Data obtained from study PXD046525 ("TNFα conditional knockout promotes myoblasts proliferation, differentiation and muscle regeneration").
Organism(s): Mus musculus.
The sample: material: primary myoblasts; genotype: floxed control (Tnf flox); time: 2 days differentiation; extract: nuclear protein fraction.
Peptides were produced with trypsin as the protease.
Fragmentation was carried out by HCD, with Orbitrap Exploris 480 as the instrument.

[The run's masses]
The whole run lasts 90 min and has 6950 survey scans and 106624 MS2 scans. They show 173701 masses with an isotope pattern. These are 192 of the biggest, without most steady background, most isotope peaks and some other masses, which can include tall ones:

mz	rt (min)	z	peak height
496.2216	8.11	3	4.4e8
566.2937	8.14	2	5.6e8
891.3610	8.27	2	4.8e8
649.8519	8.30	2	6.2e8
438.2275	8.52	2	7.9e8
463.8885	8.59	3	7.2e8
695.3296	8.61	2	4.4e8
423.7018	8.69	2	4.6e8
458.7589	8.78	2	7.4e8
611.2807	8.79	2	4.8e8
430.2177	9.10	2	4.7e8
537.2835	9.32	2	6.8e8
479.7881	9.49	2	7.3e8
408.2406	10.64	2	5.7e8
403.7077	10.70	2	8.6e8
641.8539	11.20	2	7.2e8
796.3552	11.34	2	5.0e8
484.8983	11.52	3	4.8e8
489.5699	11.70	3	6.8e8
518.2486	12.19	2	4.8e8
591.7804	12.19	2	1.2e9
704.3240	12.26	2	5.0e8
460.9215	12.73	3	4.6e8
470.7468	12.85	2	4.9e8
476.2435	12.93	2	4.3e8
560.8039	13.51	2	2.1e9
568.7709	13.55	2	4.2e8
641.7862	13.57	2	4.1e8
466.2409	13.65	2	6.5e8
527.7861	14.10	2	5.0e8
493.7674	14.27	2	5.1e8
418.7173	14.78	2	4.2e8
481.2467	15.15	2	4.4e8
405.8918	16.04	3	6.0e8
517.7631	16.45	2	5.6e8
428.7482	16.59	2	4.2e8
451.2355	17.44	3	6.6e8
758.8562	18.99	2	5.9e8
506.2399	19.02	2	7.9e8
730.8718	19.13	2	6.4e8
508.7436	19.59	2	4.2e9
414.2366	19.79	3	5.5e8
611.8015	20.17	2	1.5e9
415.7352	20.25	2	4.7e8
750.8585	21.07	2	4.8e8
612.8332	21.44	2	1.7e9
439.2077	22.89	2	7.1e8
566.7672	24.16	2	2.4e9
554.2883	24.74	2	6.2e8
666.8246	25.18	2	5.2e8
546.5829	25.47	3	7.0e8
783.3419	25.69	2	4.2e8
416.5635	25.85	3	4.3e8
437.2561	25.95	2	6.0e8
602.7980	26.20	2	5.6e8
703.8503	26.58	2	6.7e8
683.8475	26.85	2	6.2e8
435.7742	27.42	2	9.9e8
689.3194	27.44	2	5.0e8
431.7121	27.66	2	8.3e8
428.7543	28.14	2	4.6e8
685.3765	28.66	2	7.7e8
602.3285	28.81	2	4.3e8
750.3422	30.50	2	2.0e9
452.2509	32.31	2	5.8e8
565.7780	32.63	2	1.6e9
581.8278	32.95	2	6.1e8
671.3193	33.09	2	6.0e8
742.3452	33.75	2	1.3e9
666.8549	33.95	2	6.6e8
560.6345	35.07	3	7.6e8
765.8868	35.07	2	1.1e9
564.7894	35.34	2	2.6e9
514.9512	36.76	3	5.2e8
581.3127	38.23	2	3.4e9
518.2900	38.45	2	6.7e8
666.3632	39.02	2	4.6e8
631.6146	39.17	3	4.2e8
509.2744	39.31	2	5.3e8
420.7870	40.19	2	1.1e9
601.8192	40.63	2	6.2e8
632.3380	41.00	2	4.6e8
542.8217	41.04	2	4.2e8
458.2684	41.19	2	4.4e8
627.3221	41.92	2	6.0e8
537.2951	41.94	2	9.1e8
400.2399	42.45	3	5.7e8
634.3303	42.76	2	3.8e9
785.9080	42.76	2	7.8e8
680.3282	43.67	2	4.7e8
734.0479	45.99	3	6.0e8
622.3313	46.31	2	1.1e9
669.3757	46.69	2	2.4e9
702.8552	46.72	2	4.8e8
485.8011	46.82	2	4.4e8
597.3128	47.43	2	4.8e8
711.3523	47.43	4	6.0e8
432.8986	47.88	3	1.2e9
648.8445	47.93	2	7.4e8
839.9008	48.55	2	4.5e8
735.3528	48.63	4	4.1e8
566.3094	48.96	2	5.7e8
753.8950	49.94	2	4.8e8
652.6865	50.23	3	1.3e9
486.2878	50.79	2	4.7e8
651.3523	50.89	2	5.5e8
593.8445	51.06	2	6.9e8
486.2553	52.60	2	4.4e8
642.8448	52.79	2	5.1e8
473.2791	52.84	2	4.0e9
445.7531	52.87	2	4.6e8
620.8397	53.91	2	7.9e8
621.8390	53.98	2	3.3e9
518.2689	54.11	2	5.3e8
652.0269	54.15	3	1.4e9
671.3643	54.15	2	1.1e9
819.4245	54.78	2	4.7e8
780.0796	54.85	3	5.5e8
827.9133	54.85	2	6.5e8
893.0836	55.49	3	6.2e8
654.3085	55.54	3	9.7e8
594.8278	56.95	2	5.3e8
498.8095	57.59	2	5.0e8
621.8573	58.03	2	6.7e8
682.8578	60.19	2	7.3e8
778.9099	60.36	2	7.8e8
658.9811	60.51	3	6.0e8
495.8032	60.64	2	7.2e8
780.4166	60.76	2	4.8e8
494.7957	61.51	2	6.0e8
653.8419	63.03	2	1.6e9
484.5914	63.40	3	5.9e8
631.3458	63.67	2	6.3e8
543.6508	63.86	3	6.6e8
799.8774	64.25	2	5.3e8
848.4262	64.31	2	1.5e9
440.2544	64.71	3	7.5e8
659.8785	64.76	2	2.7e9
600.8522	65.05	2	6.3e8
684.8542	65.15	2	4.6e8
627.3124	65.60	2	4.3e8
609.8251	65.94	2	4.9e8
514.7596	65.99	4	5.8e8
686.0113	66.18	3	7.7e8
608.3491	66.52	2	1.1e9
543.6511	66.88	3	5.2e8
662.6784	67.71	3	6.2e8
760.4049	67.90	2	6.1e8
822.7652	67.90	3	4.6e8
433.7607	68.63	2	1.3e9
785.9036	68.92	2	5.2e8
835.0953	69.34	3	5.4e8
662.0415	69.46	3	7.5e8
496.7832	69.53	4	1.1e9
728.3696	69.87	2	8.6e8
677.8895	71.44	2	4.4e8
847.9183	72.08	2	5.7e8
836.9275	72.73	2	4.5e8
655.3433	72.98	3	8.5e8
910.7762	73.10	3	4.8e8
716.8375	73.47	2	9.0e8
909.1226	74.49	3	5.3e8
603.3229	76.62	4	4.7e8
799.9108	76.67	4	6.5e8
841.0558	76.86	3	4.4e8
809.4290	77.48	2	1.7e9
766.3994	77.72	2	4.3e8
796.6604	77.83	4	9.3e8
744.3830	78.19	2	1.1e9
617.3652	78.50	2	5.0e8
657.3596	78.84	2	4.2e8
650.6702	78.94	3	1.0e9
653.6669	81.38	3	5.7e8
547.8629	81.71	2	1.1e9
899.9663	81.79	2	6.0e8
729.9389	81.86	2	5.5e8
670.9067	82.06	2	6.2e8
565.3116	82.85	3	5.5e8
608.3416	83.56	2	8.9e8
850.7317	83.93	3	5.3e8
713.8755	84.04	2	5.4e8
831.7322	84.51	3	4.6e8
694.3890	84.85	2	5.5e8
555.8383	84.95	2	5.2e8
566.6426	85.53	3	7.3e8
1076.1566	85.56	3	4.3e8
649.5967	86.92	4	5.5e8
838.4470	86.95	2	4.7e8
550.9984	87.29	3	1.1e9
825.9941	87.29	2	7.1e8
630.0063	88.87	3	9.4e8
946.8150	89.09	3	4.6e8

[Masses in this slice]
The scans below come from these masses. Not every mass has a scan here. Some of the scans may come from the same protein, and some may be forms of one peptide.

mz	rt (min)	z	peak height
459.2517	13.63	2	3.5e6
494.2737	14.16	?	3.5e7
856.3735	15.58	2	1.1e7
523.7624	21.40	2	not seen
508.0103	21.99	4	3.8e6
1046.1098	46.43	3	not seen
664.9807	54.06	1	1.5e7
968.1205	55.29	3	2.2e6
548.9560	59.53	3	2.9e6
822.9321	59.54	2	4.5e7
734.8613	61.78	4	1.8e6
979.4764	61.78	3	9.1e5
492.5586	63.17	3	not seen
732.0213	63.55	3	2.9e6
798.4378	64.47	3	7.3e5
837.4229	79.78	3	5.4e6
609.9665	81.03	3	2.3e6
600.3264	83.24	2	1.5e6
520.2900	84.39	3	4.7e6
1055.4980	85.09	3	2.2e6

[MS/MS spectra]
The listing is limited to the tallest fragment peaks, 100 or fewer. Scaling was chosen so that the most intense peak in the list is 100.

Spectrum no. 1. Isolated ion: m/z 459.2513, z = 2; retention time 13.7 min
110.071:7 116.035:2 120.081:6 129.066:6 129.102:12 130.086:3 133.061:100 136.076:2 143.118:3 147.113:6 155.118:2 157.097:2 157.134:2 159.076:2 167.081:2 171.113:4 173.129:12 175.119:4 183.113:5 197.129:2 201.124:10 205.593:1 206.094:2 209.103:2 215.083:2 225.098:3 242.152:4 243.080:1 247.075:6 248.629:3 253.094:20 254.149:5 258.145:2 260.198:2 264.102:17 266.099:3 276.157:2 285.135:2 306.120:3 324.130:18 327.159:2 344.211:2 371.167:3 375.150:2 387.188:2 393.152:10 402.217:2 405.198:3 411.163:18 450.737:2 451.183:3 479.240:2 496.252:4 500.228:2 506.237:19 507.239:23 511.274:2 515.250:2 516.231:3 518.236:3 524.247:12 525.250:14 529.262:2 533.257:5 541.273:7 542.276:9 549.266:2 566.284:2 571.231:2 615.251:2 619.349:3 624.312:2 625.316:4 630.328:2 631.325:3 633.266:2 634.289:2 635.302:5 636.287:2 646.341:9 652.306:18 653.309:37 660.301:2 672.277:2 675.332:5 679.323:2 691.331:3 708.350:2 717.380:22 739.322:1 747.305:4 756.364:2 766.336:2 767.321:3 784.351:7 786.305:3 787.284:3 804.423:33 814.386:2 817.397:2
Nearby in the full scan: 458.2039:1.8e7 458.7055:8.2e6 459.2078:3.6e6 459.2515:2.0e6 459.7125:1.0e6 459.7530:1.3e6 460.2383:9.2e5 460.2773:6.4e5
Peak annotations: 147.113 y1 | 276.157 y2 | 405.198 y3 | 533.257 y4 | 646.341 y5 | 717.380 y6 | 201.124 b2 | 129.102 y1-H2O | 130.086 y1-NH3 | 258.145 y2-H2O | 387.188 y3-H2O | 515.250 y4-H2O | 516.231 y4-NH3 | 183.113 b2-H2O | 254.149 b3-H2O | 625.316 b6-NH3 | 173.129 a2 | 450.737 parent-NH3^2
Top hit: LSALQEEK
P(correct): 99%

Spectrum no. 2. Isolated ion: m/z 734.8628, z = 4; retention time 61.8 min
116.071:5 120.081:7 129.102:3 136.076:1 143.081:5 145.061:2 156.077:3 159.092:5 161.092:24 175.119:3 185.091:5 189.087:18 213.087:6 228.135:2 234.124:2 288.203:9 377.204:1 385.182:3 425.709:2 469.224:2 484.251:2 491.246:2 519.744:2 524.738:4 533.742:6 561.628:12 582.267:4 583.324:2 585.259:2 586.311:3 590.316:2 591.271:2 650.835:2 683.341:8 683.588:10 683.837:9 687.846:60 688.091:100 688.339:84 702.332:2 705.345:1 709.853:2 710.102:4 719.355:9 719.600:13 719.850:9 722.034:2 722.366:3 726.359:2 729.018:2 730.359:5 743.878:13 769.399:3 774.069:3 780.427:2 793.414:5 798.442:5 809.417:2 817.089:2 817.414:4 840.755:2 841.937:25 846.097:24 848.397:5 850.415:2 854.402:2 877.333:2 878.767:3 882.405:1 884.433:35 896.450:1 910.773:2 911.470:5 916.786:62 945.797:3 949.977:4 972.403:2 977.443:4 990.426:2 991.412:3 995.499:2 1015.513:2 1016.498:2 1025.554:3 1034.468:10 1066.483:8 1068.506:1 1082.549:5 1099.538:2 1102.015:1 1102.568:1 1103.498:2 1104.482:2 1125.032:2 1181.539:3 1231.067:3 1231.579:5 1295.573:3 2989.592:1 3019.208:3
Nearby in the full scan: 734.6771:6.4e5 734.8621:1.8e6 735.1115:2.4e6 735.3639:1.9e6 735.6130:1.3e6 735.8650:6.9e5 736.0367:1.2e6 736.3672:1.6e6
Peak annotations: 175.119 y1 | 288.203 y2 | 1015.513 y8 | 586.311 y9^2 | 650.835 y10^2 | 743.878 y11^2 | 793.414 y12^2 | 841.937 y13^2 | 561.628 y13^3 | 949.977 y15^2 | 1082.549 y18^2 | 722.034 y18^3 | 774.069 y19^3 | 817.089 y20^3 | 846.097 y21^3 | 884.433 y22^3 | 916.786 y23^3 | 687.846 y23^4 | 945.797 y24^3 | 189.087 b2 | 519.744 b10^2 | 161.092 a2 | 730.359 parent-H2O^4 | 159.092 imm W | 688.091 y23^4+i | 688.339 y23^4+2i | 722.366 y18^3+i
Top hit: TSPDSERPPASEPVWERPWSVEEIR
P(correct): 99%

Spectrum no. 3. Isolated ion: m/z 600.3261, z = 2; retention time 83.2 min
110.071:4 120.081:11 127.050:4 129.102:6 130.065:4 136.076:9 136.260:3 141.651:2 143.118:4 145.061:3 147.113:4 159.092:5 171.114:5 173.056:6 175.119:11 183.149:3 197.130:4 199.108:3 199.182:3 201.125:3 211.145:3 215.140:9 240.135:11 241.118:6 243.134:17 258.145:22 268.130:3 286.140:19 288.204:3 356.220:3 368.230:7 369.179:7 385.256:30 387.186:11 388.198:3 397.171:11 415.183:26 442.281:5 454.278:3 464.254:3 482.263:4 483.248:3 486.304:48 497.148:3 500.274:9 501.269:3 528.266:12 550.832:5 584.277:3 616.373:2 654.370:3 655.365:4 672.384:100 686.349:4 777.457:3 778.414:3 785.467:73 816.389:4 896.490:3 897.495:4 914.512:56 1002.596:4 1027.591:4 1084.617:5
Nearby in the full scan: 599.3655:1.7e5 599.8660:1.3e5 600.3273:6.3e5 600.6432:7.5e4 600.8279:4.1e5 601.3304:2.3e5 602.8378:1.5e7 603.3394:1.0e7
Peak annotations: 175.119 y1 | 288.204 y2 | 385.256 y3 | 486.304 y4 | 672.384 y5 | 785.467 y6 | 914.512 y7 | 1027.591 y8 | 1084.617 y9 | 173.056 b2 | 286.140 b3 | 415.183 b4 | 528.266 b5 | 368.230 y3-NH3 | 654.370 y5-H2O | 268.130 b3-H2O | 397.171 b4-H2O | 145.061 a2 | 258.145 a3 | 387.186 a4 | 500.274 a5 | 143.118 internal-GL-CO | 171.114 internal-GL | 183.149 internal-PL-CO | 199.108 internal-TP | 211.145 internal-PL | 215.140 internal-LE-CO | 243.134 internal-LE | 356.220 internal-LEL | 159.092 imm W
Top hit: N[Deamidated]GLELWTPLR
P(correct): 99%

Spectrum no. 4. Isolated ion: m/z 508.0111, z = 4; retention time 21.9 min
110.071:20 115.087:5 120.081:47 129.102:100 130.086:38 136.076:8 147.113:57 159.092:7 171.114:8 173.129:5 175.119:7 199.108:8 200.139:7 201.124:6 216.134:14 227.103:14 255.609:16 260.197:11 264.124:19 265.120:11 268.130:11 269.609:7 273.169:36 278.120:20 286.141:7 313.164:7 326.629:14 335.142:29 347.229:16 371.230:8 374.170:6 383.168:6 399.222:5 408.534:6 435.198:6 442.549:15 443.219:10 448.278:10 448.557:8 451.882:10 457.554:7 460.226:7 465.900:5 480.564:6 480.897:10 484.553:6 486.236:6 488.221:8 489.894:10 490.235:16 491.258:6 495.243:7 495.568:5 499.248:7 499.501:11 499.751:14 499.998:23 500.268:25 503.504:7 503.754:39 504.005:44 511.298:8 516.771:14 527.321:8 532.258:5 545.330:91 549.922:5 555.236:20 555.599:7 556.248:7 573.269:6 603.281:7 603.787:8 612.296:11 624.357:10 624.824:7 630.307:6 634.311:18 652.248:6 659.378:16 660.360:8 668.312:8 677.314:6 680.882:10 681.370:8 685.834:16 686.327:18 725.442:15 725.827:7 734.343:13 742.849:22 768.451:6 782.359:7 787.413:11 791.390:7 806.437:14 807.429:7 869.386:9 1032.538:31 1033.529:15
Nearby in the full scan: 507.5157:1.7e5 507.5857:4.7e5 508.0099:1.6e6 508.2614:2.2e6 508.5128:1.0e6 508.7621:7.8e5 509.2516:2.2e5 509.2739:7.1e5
Peak annotations: 147.113 y1 | 260.197 y2 | 347.229 y3 | 448.278 y4 | 545.330 y5 | 273.169 y5^2 | 659.378 y6 | 806.437 y7 | 1032.538 y9 | 516.771 y9^2 | 680.882 y12^2 | 634.311 y16^3 | 555.236 b4 | 278.120 b4^2 | 335.142 b5^2 | 782.359 b6 | 869.386 b7 | 435.198 b7^2 | 499.248 b8^2 | 612.296 b10^2 | 408.534 b10^3 | 685.834 b11^2 | 457.554 b11^3 | 742.849 b12^2 | 495.568 b12^3 | 791.390 b13^2 | 129.102 y1-H2O | 130.086 y1-NH3 | 527.321 y5-H2O | 269.609 b4-NH3^2 | 652.248 b5-NH3 | 326.629 b5-NH3^2 | 383.168 b6-NH3^2 | 490.235 b8-H2O^2 | 603.281 b10-H2O^2 | 603.787 b10-NH3^2 | 677.314 b11-NH3^2 | 734.343 b12-NH3^2 | 503.504 parent-H2O^4 | 503.754 parent-NH3^4 | 171.114 internal-PT-CO | 173.129 internal-LS-CO | 199.108 internal-PT | 201.124 internal-LS | 216.134 internal-SK | 227.103 internal-PE | 268.130 internal-PTS-H2O | 286.141 internal-PTS | 374.170 internal-PEF | 399.222 internal-PTSI | 110.071 imm H | 120.081 imm F | 504.005 parent-NH3^4+i
Top hit: KC[Carbamidomethyl]EHNLSKPEFNPTSIK
P(correct): 99%

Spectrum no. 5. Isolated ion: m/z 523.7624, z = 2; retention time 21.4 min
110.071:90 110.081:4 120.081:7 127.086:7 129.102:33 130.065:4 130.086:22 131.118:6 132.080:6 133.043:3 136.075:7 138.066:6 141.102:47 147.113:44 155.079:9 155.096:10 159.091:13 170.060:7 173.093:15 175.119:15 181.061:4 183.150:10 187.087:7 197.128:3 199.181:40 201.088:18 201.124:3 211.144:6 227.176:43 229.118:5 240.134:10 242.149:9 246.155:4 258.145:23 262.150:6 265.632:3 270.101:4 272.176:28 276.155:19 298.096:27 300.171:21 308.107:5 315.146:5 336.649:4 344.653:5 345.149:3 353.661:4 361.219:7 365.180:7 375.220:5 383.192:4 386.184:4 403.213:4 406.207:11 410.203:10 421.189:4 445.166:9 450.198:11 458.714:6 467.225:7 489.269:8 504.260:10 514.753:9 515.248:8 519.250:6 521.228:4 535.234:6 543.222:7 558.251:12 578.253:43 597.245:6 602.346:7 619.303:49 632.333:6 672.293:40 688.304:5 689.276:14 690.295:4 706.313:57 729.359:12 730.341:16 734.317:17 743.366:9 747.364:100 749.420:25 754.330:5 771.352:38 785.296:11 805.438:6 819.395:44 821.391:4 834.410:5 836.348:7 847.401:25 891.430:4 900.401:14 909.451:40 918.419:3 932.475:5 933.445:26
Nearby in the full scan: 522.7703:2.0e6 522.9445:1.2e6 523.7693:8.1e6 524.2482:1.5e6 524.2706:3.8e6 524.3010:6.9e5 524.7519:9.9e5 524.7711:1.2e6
Peak annotations: 147.113 y1 | 276.155 y2 | 375.220 y3 | 489.269 y4 | 602.346 y5 | 749.420 y6 | 909.451 y7 | 298.096 b2 | 445.166 b3 | 558.251 b4 | 672.293 b5 | 336.649 b5^2 | 771.352 b6 | 386.184 b6^2 | 900.401 b7 | 129.102 y1-H2O | 130.086 y1-NH3 | 258.145 y2-H2O | 891.430 y7-H2O | 754.330 b6-NH3 | 270.101 a2 | 743.366 a6 | 514.753 parent-H2O^2 | 515.248 parent-NH3^2 | 421.189 internal-C[Carbamidomethyl]FL | 535.234 internal-C[Carbamidomethyl]FLN | 110.071 imm H | 120.081 imm F | 133.043 imm C(cam)
Top hit: HC[Carbamidomethyl]FLNVEK
P(correct): 90%
Looks chimeric with: AELDDTPMR (2+), giving 175.119 y1 | 201.088 b2 | 403.213 y3 | 504.260 y4 | 734.317 y6 | 847.401 y7

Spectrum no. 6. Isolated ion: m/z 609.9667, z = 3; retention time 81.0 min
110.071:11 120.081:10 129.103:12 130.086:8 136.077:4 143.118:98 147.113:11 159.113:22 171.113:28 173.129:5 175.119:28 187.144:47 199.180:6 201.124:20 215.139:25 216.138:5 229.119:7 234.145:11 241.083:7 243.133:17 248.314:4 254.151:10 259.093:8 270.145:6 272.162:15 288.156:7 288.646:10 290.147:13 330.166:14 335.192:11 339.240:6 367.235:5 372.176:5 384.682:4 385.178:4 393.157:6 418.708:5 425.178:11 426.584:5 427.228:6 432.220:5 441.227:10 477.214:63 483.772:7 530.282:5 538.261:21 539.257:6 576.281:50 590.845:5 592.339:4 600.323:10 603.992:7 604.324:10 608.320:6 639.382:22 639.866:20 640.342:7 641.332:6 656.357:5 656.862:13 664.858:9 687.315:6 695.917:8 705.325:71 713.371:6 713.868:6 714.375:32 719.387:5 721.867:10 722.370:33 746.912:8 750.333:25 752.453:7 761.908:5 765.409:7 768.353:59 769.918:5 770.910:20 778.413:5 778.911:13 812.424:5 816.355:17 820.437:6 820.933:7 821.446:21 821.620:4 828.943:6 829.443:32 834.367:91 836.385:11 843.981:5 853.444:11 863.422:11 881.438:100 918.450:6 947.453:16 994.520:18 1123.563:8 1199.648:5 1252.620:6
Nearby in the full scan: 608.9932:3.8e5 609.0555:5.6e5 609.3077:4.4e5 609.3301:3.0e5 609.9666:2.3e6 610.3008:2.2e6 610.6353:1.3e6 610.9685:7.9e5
Peak annotations: nothing assigned
Top hit: none found

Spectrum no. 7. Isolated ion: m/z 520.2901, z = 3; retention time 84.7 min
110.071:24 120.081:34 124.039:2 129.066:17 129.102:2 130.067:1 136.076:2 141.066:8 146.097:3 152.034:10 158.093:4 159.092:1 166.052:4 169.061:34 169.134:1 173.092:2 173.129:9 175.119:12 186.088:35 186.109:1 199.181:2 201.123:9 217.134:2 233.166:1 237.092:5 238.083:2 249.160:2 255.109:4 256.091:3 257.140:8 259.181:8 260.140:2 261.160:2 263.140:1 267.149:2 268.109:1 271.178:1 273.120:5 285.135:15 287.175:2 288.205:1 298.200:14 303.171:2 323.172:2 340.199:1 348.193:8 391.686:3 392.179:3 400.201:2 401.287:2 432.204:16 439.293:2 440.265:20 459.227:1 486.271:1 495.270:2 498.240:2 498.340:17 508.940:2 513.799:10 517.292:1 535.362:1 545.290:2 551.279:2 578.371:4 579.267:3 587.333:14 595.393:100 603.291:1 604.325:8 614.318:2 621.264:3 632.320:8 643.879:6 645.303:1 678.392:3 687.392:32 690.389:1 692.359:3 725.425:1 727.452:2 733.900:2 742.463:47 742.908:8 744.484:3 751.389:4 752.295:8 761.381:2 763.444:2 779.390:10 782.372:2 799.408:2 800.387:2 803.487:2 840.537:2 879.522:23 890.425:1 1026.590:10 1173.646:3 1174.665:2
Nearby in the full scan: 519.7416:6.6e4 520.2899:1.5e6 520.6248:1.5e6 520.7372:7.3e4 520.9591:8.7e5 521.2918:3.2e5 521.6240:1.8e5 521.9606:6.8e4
Peak annotations: 175.119 y1 | 288.205 y2 | 401.287 y3 | 498.340 y4 | 595.393 y5 | 298.200 y5^2 | 742.463 y6 | 879.522 y7 | 440.265 y7^2 | 1026.590 y8 | 513.799 y8^2 | 587.333 y9^2 | 643.879 y10^2 | 687.392 y11^2 | 186.088 b2 | 273.120 b3 | 271.178 y2-NH3 | 578.371 y5-NH3 | 678.392 y11-H2O^2 | 742.908 y12-NH3^2 | 169.061 b2-NH3 | 255.109 b3-H2O | 256.091 b3-NH3 | 400.201 b7-H2O^2 | 158.093 a2 | 173.129 internal-SL-CO | 201.123 internal-SL | 233.166 internal-LF-CO | 257.140 internal-FH-CO | 261.160 internal-LF | 285.135 internal-FH | 348.193 internal-SLF | 432.204 internal-FFH | 545.290 internal-LFFH | 110.071 imm H | 120.081 imm F
Top hit: GQSLFFHFPPLLR
P(correct): 99%

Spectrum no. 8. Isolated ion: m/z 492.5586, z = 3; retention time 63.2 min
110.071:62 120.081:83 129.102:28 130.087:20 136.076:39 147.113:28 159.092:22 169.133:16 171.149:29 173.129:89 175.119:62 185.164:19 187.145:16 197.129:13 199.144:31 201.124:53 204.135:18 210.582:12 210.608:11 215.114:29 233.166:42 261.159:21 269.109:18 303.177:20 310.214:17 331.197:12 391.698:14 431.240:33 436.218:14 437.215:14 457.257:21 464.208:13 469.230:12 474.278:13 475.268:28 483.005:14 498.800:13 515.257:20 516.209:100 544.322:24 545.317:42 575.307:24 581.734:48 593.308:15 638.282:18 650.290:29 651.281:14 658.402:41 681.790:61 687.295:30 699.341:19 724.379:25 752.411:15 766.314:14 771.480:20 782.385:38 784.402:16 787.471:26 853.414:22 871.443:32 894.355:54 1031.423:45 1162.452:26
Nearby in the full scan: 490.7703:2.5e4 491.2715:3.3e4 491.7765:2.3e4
Peak annotations: 175.119 y1 | 464.208 y3 | 650.290 y4 | 894.355 y6 | 1031.423 y7 | 516.209 y7^2 | 1162.452 y8 | 581.734 y8^2 | 638.282 y9^2 | 681.790 y10^2 | 201.124 b2 | 651.281 b10^2 | 173.129 a2 | 110.071 imm H | 159.092 imm W
Top hit: ISIMHEDWCWR
P(correct): 99%

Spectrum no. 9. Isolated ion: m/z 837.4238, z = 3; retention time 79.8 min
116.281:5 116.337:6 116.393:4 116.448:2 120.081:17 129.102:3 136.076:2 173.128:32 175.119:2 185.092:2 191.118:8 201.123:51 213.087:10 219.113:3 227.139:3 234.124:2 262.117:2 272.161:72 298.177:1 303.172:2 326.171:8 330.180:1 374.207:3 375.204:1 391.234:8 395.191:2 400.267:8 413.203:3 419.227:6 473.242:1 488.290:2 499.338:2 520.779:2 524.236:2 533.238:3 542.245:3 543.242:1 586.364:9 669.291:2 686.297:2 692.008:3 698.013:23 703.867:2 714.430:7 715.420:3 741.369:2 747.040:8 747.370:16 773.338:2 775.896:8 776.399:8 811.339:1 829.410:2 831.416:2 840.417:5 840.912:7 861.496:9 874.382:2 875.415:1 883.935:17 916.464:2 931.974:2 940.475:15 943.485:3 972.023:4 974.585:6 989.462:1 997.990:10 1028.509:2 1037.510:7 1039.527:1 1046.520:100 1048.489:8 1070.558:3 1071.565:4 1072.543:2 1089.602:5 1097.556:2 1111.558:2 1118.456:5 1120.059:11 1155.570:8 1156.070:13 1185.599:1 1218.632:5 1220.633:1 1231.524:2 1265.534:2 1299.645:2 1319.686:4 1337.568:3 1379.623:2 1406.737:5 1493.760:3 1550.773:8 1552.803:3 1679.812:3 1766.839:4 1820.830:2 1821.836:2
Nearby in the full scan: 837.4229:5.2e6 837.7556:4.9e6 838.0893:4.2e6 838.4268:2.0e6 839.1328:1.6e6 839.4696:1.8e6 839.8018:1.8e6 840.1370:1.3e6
Peak annotations: 175.119 y1 | 400.267 y3 | 499.338 y4 | 586.364 y5 | 714.430 y6 | 861.496 y7 | 974.585 y8 | 1089.602 y9 | 1218.632 y10 | 1319.686 y11 | 1406.737 y12 | 703.867 y12^2 | 1493.760 y13 | 747.370 y13^2 | 1550.773 y14 | 775.896 y14^2 | 1679.812 y15 | 840.417 y15^2 | 1766.839 y16 | 883.935 y16^2 | 940.475 y17^2 | 997.990 y18^2 | 1046.520 y19^2 | 747.040 y20^3 | 1155.570 y21^2 | 201.123 b2 | 272.161 b3 | 419.227 b4 | 831.416 b8 | 1120.059 b21^2 | 875.415 y16-NH3^2 | 931.974 y17-NH3^2 | 989.462 y18-NH3^2 | 1037.510 y19-H2O^2 | 173.128 a2 | 391.234 a4 | 185.092 internal-PD-CO | 191.118 internal-AF-CO | 213.087 internal-PD | 219.113 internal-AF | 326.171 internal-PDL | 413.203 internal-PDLS | 473.242 internal-FPDL | 542.245 internal-PDLSE | 120.081 imm F | 776.399 y14^2+i | 840.912 y15^2+i | 1156.070 y21^2+i
Top hit: SLAFPDLSEGSSTEDLFQSVKPR
P(correct): 99%

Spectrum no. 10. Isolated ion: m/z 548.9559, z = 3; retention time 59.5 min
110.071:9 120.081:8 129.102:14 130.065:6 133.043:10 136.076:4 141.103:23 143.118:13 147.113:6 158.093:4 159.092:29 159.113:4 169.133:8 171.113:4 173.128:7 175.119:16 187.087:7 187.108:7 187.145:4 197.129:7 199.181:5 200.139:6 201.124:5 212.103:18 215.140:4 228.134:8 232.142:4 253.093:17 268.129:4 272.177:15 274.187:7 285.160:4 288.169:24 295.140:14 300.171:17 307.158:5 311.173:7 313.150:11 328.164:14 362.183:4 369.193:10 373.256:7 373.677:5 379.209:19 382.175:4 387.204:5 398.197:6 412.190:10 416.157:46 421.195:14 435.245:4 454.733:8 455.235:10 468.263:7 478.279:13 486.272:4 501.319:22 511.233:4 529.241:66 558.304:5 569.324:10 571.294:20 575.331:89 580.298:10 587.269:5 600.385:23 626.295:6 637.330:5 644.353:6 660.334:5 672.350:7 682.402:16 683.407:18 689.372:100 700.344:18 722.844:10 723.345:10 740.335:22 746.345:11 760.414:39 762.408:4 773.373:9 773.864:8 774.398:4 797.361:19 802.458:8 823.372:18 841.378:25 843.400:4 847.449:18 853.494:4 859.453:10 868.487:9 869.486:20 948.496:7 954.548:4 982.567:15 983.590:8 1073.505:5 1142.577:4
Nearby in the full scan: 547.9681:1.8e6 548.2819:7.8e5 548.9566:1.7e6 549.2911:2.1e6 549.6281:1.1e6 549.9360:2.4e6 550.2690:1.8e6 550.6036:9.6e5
Peak annotations: 175.119 y1 | 274.187 y2 | 373.256 y3 | 501.319 y4 | 600.385 y5 | 760.414 y6 | 847.449 y7 | 948.496 y8 | 580.298 y10^2 | 300.171 b2 | 387.204 b3 | 486.272 b4 | 158.093 y1-NH3 | 571.294 y10-H2O^2 | 369.193 b3-H2O | 468.263 b4-H2O | 272.177 a2 | 295.140 internal-PNT-H2O | 311.173 internal-VPN | 313.150 internal-PNT | 133.043 imm C(cam) | 159.092 imm W
Top hit: IWSVPNTSC[Carbamidomethyl]VQVVR
P(correct): 99%

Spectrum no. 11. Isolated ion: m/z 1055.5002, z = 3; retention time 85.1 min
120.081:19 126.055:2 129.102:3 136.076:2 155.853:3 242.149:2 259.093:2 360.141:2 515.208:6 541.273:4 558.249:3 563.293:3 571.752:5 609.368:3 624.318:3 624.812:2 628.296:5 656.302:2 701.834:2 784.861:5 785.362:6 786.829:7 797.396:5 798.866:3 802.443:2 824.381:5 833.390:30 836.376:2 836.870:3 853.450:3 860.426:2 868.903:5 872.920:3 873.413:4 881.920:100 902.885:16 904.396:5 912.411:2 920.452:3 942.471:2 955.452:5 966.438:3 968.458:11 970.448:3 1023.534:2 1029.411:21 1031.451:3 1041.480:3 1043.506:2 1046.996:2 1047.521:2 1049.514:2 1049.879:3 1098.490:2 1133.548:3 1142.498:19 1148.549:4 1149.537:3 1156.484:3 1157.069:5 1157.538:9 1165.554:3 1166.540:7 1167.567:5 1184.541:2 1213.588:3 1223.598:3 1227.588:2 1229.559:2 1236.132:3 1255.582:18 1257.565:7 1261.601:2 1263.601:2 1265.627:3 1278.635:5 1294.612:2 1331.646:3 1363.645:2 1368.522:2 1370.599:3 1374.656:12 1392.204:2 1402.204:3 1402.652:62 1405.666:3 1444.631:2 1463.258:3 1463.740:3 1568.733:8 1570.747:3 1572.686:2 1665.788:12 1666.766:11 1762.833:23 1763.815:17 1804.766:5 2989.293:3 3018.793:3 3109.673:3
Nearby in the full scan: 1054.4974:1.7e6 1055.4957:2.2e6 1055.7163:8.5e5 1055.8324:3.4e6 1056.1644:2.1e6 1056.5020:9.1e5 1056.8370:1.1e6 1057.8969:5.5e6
Peak annotations: 563.293 y5 | 797.396 y7 | 912.411 y8 | 1041.480 y9 | 1156.484 y10 | 1568.733 y14 | 784.861 y14^2 | 1665.788 y15 | 833.390 y15^2 | 1762.833 y16 | 881.920 y16^2 | 955.452 y17^2 | 541.273 b5 | 656.302 b6 | 1029.411 b9 | 515.208 b9^2 | 1142.498 b10 | 571.752 b10^2 | 1255.582 b11 | 628.296 b11^2 | 1402.652 b12 | 701.834 b12^2 | 1184.541 b21^2 | 824.381 y15-H2O^2 | 872.920 y16-H2O^2 | 873.413 y16-NH3^2 | 1227.588 a11 | 1374.656 a12 | 259.093 internal-EE | 120.081 imm F | 785.362 y14^2+i
Top hit: RTPADDEEDILFPPPTLTDEDFSPFGSR
P(correct): 99%

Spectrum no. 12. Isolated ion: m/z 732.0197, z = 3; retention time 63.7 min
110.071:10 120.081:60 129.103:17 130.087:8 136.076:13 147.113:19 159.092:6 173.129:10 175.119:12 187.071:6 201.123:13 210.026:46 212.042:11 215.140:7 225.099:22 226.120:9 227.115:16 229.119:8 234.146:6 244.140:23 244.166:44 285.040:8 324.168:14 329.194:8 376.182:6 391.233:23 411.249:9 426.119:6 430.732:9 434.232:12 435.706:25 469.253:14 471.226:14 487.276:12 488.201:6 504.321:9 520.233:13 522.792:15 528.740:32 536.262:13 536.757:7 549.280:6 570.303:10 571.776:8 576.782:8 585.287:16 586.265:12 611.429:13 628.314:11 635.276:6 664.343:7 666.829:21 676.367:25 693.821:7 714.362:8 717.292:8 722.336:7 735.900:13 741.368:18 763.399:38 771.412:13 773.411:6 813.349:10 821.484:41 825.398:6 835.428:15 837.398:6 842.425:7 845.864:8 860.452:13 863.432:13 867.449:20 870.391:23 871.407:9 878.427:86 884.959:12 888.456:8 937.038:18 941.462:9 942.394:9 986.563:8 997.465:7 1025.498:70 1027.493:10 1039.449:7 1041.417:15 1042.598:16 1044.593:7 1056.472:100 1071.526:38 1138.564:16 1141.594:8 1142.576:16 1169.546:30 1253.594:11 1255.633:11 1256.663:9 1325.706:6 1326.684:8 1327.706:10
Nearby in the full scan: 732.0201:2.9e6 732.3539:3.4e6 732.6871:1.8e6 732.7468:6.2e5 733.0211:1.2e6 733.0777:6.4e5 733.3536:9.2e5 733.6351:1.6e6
Peak annotations: 147.113 y1 | 244.166 y2 | 391.233 y3 | 504.321 y4 | 676.367 y6 | 763.399 y7 | 878.427 y8 | 1025.498 y9 | 1138.564 y10 | 1253.594 y11 | 244.140 b2 | 469.253 b4 | 570.303 b5 | 741.368 b7 | 870.391 b8 | 435.706 b8^2 | 941.462 b9 | 471.226 b9^2 | 1056.472 b10 | 528.740 b10^2 | 1169.546 b11 | 585.287 b11^2 | 845.864 b16^2 | 129.103 y1-H2O | 130.087 y1-NH3 | 227.115 b2-NH3 | 324.168 b3-NH3 | 226.120 b4-H2O^2 | 1039.449 b10-NH3 | 520.233 b10-NH3^2 | 187.071 internal-AD | 201.123 internal-DL-CO | 229.119 internal-DL | 120.081 imm F
Top hit: SRPQTGNEADLFDSGDIFPK
P(correct): 99%

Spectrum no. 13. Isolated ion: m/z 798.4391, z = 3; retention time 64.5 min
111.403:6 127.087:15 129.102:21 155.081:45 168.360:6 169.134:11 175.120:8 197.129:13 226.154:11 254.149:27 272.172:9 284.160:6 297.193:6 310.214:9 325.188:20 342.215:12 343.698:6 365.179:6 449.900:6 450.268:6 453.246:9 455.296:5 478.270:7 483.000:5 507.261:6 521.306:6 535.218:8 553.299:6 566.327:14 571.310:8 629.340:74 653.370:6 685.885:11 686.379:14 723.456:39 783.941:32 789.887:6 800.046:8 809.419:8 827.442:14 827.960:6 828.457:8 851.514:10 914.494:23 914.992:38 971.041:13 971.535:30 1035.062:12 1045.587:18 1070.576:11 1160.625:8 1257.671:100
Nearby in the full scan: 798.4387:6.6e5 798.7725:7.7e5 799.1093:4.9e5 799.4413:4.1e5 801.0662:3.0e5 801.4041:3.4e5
Peak annotations: 175.120 y1 | 272.172 y2 | 723.456 y6 | 851.514 y7 | 1045.587 y9 | 1160.625 y10 | 1257.671 y11 | 629.340 y11^2 | 685.885 y12^2 | 783.941 y14^2 | 914.494 y17^2 | 971.041 y18^2 | 1035.062 y19^2 | 1070.576 y20^2 | 155.081 b2 | 254.149 b3 | 325.188 b4 | 453.246 b5 | 566.327 b6 | 653.370 b7 | 827.442 b9 | 971.535 y8-NH3 | 809.419 b9-H2O | 127.087 a2 | 226.154 a3 | 297.193 a4 | 169.134 internal-PV-CO | 197.129 internal-PV | 284.160 internal-SPV | 310.214 internal-PVL | 914.992 y17^2+i
Top hit: GPVAQLSSSPVLPN[Deamidated]GHQPLLQPR
P(correct): 98%

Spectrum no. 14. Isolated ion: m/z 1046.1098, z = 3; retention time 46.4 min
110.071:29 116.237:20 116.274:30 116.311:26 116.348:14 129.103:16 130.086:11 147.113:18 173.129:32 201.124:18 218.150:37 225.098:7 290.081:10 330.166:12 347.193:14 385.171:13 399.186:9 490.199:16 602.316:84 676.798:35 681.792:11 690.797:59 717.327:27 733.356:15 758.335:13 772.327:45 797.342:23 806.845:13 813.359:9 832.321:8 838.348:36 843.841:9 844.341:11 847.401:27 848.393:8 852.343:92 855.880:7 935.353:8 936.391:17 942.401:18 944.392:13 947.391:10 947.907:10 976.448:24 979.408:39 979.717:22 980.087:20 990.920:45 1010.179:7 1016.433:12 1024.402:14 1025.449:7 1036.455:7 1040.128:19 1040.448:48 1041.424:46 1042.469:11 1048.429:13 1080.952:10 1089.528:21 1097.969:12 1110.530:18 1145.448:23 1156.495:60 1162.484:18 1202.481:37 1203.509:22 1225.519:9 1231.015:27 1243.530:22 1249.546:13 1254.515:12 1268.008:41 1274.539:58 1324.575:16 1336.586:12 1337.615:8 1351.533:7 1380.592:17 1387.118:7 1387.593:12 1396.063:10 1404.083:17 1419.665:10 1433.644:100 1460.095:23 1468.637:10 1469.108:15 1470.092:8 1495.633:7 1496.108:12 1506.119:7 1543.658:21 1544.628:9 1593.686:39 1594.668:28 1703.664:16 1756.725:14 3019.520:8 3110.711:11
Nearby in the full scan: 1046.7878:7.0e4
Peak annotations: 147.113 y1 | 218.150 y2 | 347.193 y3 | 602.316 y6 | 733.356 y7 | 847.401 y8 | 976.448 y9 | 1089.528 y10 | 1249.546 y11 | 1336.586 y12 | 1433.644 y13 | 717.327 y13^2 | 1593.686 y14 | 797.342 y14^2 | 1756.725 y15 | 947.391 y16^2 | 990.920 y17^2 | 1048.429 y18^2 | 1097.969 y19^2 | 1162.484 y20^2 | 1231.015 y21^2 | 1274.539 y22^2 | 1404.083 y24^2 | 936.391 y24^3 | 979.408 y25^3 | 201.124 b2 | 330.166 b3 | 490.199 b4 | 813.359 b7 | 942.401 b8 | 1156.495 b10 | 1243.530 b11 | 1380.592 b12 | 690.797 b12^2 | 1543.658 b13 | 772.327 b13^2 | 1703.664 b14 | 852.343 b14^2 | 944.392 b16^2 | 1024.402 b17^2 | 1080.952 b18^2 | 1202.481 b20^2 | 1268.008 b21^2 | 1460.095 b25^2 | 129.103 y1-H2O | 130.086 y1-NH3 | 1225.519 b11-H2O | 681.792 b12-H2O^2 | 1351.533 b23-NH3^2 | 173.129 a2 | 1040.448 parent-NH3^3 | 225.098 internal-SH | 290.081 internal-EC[Carbamidomethyl] | 385.171 internal-PSAE | 110.071 imm H
Top hit: SLEC[Carbamidomethyl]VSHEVDSHYC[Carbamidomethyl]PSC[Carbamidomethyl]LENMPSAEAK
P(correct): 99%

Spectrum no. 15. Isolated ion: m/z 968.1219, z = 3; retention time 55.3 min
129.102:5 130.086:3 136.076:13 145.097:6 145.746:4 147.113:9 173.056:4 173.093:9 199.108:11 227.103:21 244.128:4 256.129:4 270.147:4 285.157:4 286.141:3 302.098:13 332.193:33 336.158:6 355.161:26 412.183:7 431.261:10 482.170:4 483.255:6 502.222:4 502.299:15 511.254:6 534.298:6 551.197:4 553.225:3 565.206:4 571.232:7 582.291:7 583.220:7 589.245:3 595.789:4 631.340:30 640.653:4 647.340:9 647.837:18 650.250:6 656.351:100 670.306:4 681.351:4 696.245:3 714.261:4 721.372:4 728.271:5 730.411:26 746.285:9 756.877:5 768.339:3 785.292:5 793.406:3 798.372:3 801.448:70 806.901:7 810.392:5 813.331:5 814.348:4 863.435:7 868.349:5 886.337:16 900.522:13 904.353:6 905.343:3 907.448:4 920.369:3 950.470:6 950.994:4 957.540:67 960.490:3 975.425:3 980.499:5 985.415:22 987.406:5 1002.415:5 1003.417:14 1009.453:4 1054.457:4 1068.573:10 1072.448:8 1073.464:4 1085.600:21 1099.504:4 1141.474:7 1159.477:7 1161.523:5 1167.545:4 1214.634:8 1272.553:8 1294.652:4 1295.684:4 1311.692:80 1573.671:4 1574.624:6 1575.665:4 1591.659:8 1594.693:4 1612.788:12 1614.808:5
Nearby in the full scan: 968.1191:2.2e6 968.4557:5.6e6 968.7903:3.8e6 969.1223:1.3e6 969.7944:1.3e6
Peak annotations: 147.113 y1 | 332.193 y3 | 431.261 y4 | 502.299 y5 | 631.340 y6 | 730.411 y7 | 801.448 y8 | 900.522 y9 | 957.540 y10 | 1085.600 y11 | 1214.634 y12 | 1311.692 y13 | 656.351 y13^2 | 1612.788 y16 | 806.901 y16^2 | 863.435 y17^2 | 950.470 y19^2 | 173.093 b2 | 336.158 b3 | 583.220 b5 | 746.285 b6 | 904.353 b8 | 1003.417 b9 | 1591.659 b15 | 129.102 y1-H2O | 130.086 y1-NH3 | 1068.573 y11-NH3 | 534.298 y11-H2O^2 | 1294.652 y13-NH3 | 647.340 y13-H2O^2 | 647.837 y13-NH3^2 | 565.206 b5-H2O | 728.271 b6-H2O | 785.292 b7-H2O | 886.337 b8-H2O | 985.415 b9-H2O | 1072.448 b10-H2O | 1159.477 b11-H2O | 1272.553 b12-H2O | 1574.624 b15-NH3 | 145.097 a2 | 975.425 a9 | 173.056 internal-N[Deamidated]G | 199.108 internal-EP-CO | 227.103 internal-EP | 285.157 internal-QGV | 286.141 internal-LN[Deamidated]G | 302.098 internal-N[Deamidated]GE | 355.161 internal-PEQ | 412.183 internal-PEQG | 482.170 internal-AYSC[Carbamidomethyl] | 511.254 internal-PEQGV | 582.291 internal-PEQGVA | 136.076 imm Y
Top hit: TAYSC[Carbamidomethyl]YGTVSSLN[Deamidated]GEPEQGVAVEAVGQK
P(correct): 95%

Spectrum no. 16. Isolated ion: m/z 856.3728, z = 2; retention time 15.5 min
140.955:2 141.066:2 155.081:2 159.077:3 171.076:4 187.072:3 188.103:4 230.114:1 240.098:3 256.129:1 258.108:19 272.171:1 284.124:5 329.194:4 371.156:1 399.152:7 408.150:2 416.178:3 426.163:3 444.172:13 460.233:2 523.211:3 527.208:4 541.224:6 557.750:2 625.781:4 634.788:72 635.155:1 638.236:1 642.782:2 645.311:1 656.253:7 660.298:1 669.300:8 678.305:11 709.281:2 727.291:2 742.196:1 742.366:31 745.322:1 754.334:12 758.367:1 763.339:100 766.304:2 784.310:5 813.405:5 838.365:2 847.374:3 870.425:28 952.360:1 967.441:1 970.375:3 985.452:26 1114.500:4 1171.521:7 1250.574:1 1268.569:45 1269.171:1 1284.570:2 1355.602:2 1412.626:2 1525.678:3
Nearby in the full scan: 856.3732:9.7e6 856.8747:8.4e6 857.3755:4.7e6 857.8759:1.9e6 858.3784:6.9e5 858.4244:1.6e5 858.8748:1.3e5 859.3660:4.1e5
Peak annotations: nothing assigned
Top hit: unidentified

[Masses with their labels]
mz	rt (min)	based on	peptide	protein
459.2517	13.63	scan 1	LSALQEEK	Gps2
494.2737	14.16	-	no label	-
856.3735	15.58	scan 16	no label	-
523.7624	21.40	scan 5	HC[Carbamidomethyl]FLNVEK	Pros1
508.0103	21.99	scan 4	KC[Carbamidomethyl]EHNLSKPEFNPTSIK	Dctn4
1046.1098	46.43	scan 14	SLEC[Carbamidomethyl]VSHEVDSHYC[Carbamidomethyl]PSC[Carbamidomethyl]LENMPSAEAK	Dctn4
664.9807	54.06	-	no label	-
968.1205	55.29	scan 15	TAYSC[Carbamidomethyl]YGTVSSLN[Deamidated]GEPEQGVAVEAVGQK	Nomo1
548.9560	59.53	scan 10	IWSVPNTSC[Carbamidomethyl]VQVVR	Prpf19
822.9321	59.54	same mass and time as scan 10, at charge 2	IWSVPNTSC[Carbamidomethyl]VQVVR	Prpf19
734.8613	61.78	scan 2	TSPDSERPPASEPVWERPWSVEEIR	Washc2
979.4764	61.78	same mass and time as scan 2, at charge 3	TSPDSERPPASEPVWERPWSVEEIR	Washc2
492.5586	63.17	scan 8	ISIMHEDWCWR	Nomo1
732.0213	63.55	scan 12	SRPQTGNEADLFDSGDIFPK	Washc2
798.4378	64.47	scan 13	GPVAQLSSSPVLPN[Deamidated]GHQPLLQPR	Washc2
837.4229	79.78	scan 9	SLAFPDLSEGSSTEDLFQSVKPR	Washc2
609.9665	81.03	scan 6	no label	-
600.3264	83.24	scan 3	N[Deamidated]GLELWTPLR	Pros1
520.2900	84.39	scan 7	GQSLFFHFPPLLR	Nomo1
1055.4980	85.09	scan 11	RTPADDEEDILFPPPTLTDEDFSPFGSR	Washc2

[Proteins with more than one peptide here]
- Scans 2, 9, 11, 12 and 13: 5 peptides of WASH complex subunit 2 (Washc2, Q6PGL7). These scans cover residues 4-28, 321-348, 1059-1081, 1114-1133 and 1162-1184 of its 1334 residues.
- Scans 3 and 5: 2 peptides of Vitamin K-dependent protein S (Pros1, Q08761). These scans cover residues 474-481 and 581-590 of its 675 residues.
- Scans 4 and 14: 2 peptides of Dynactin subunit 4 (Dctn4, Q8CBY8). These scans cover residues 38-64 and 286-302 of its 467 residues.
- Scans 7, 8 and 15: 3 peptides of BOS complex subunit NOMO1 (Nomo1, Q6GQT9). These scans cover residues 549-559, 951-978 and 1085-1097 of its 1214 residues.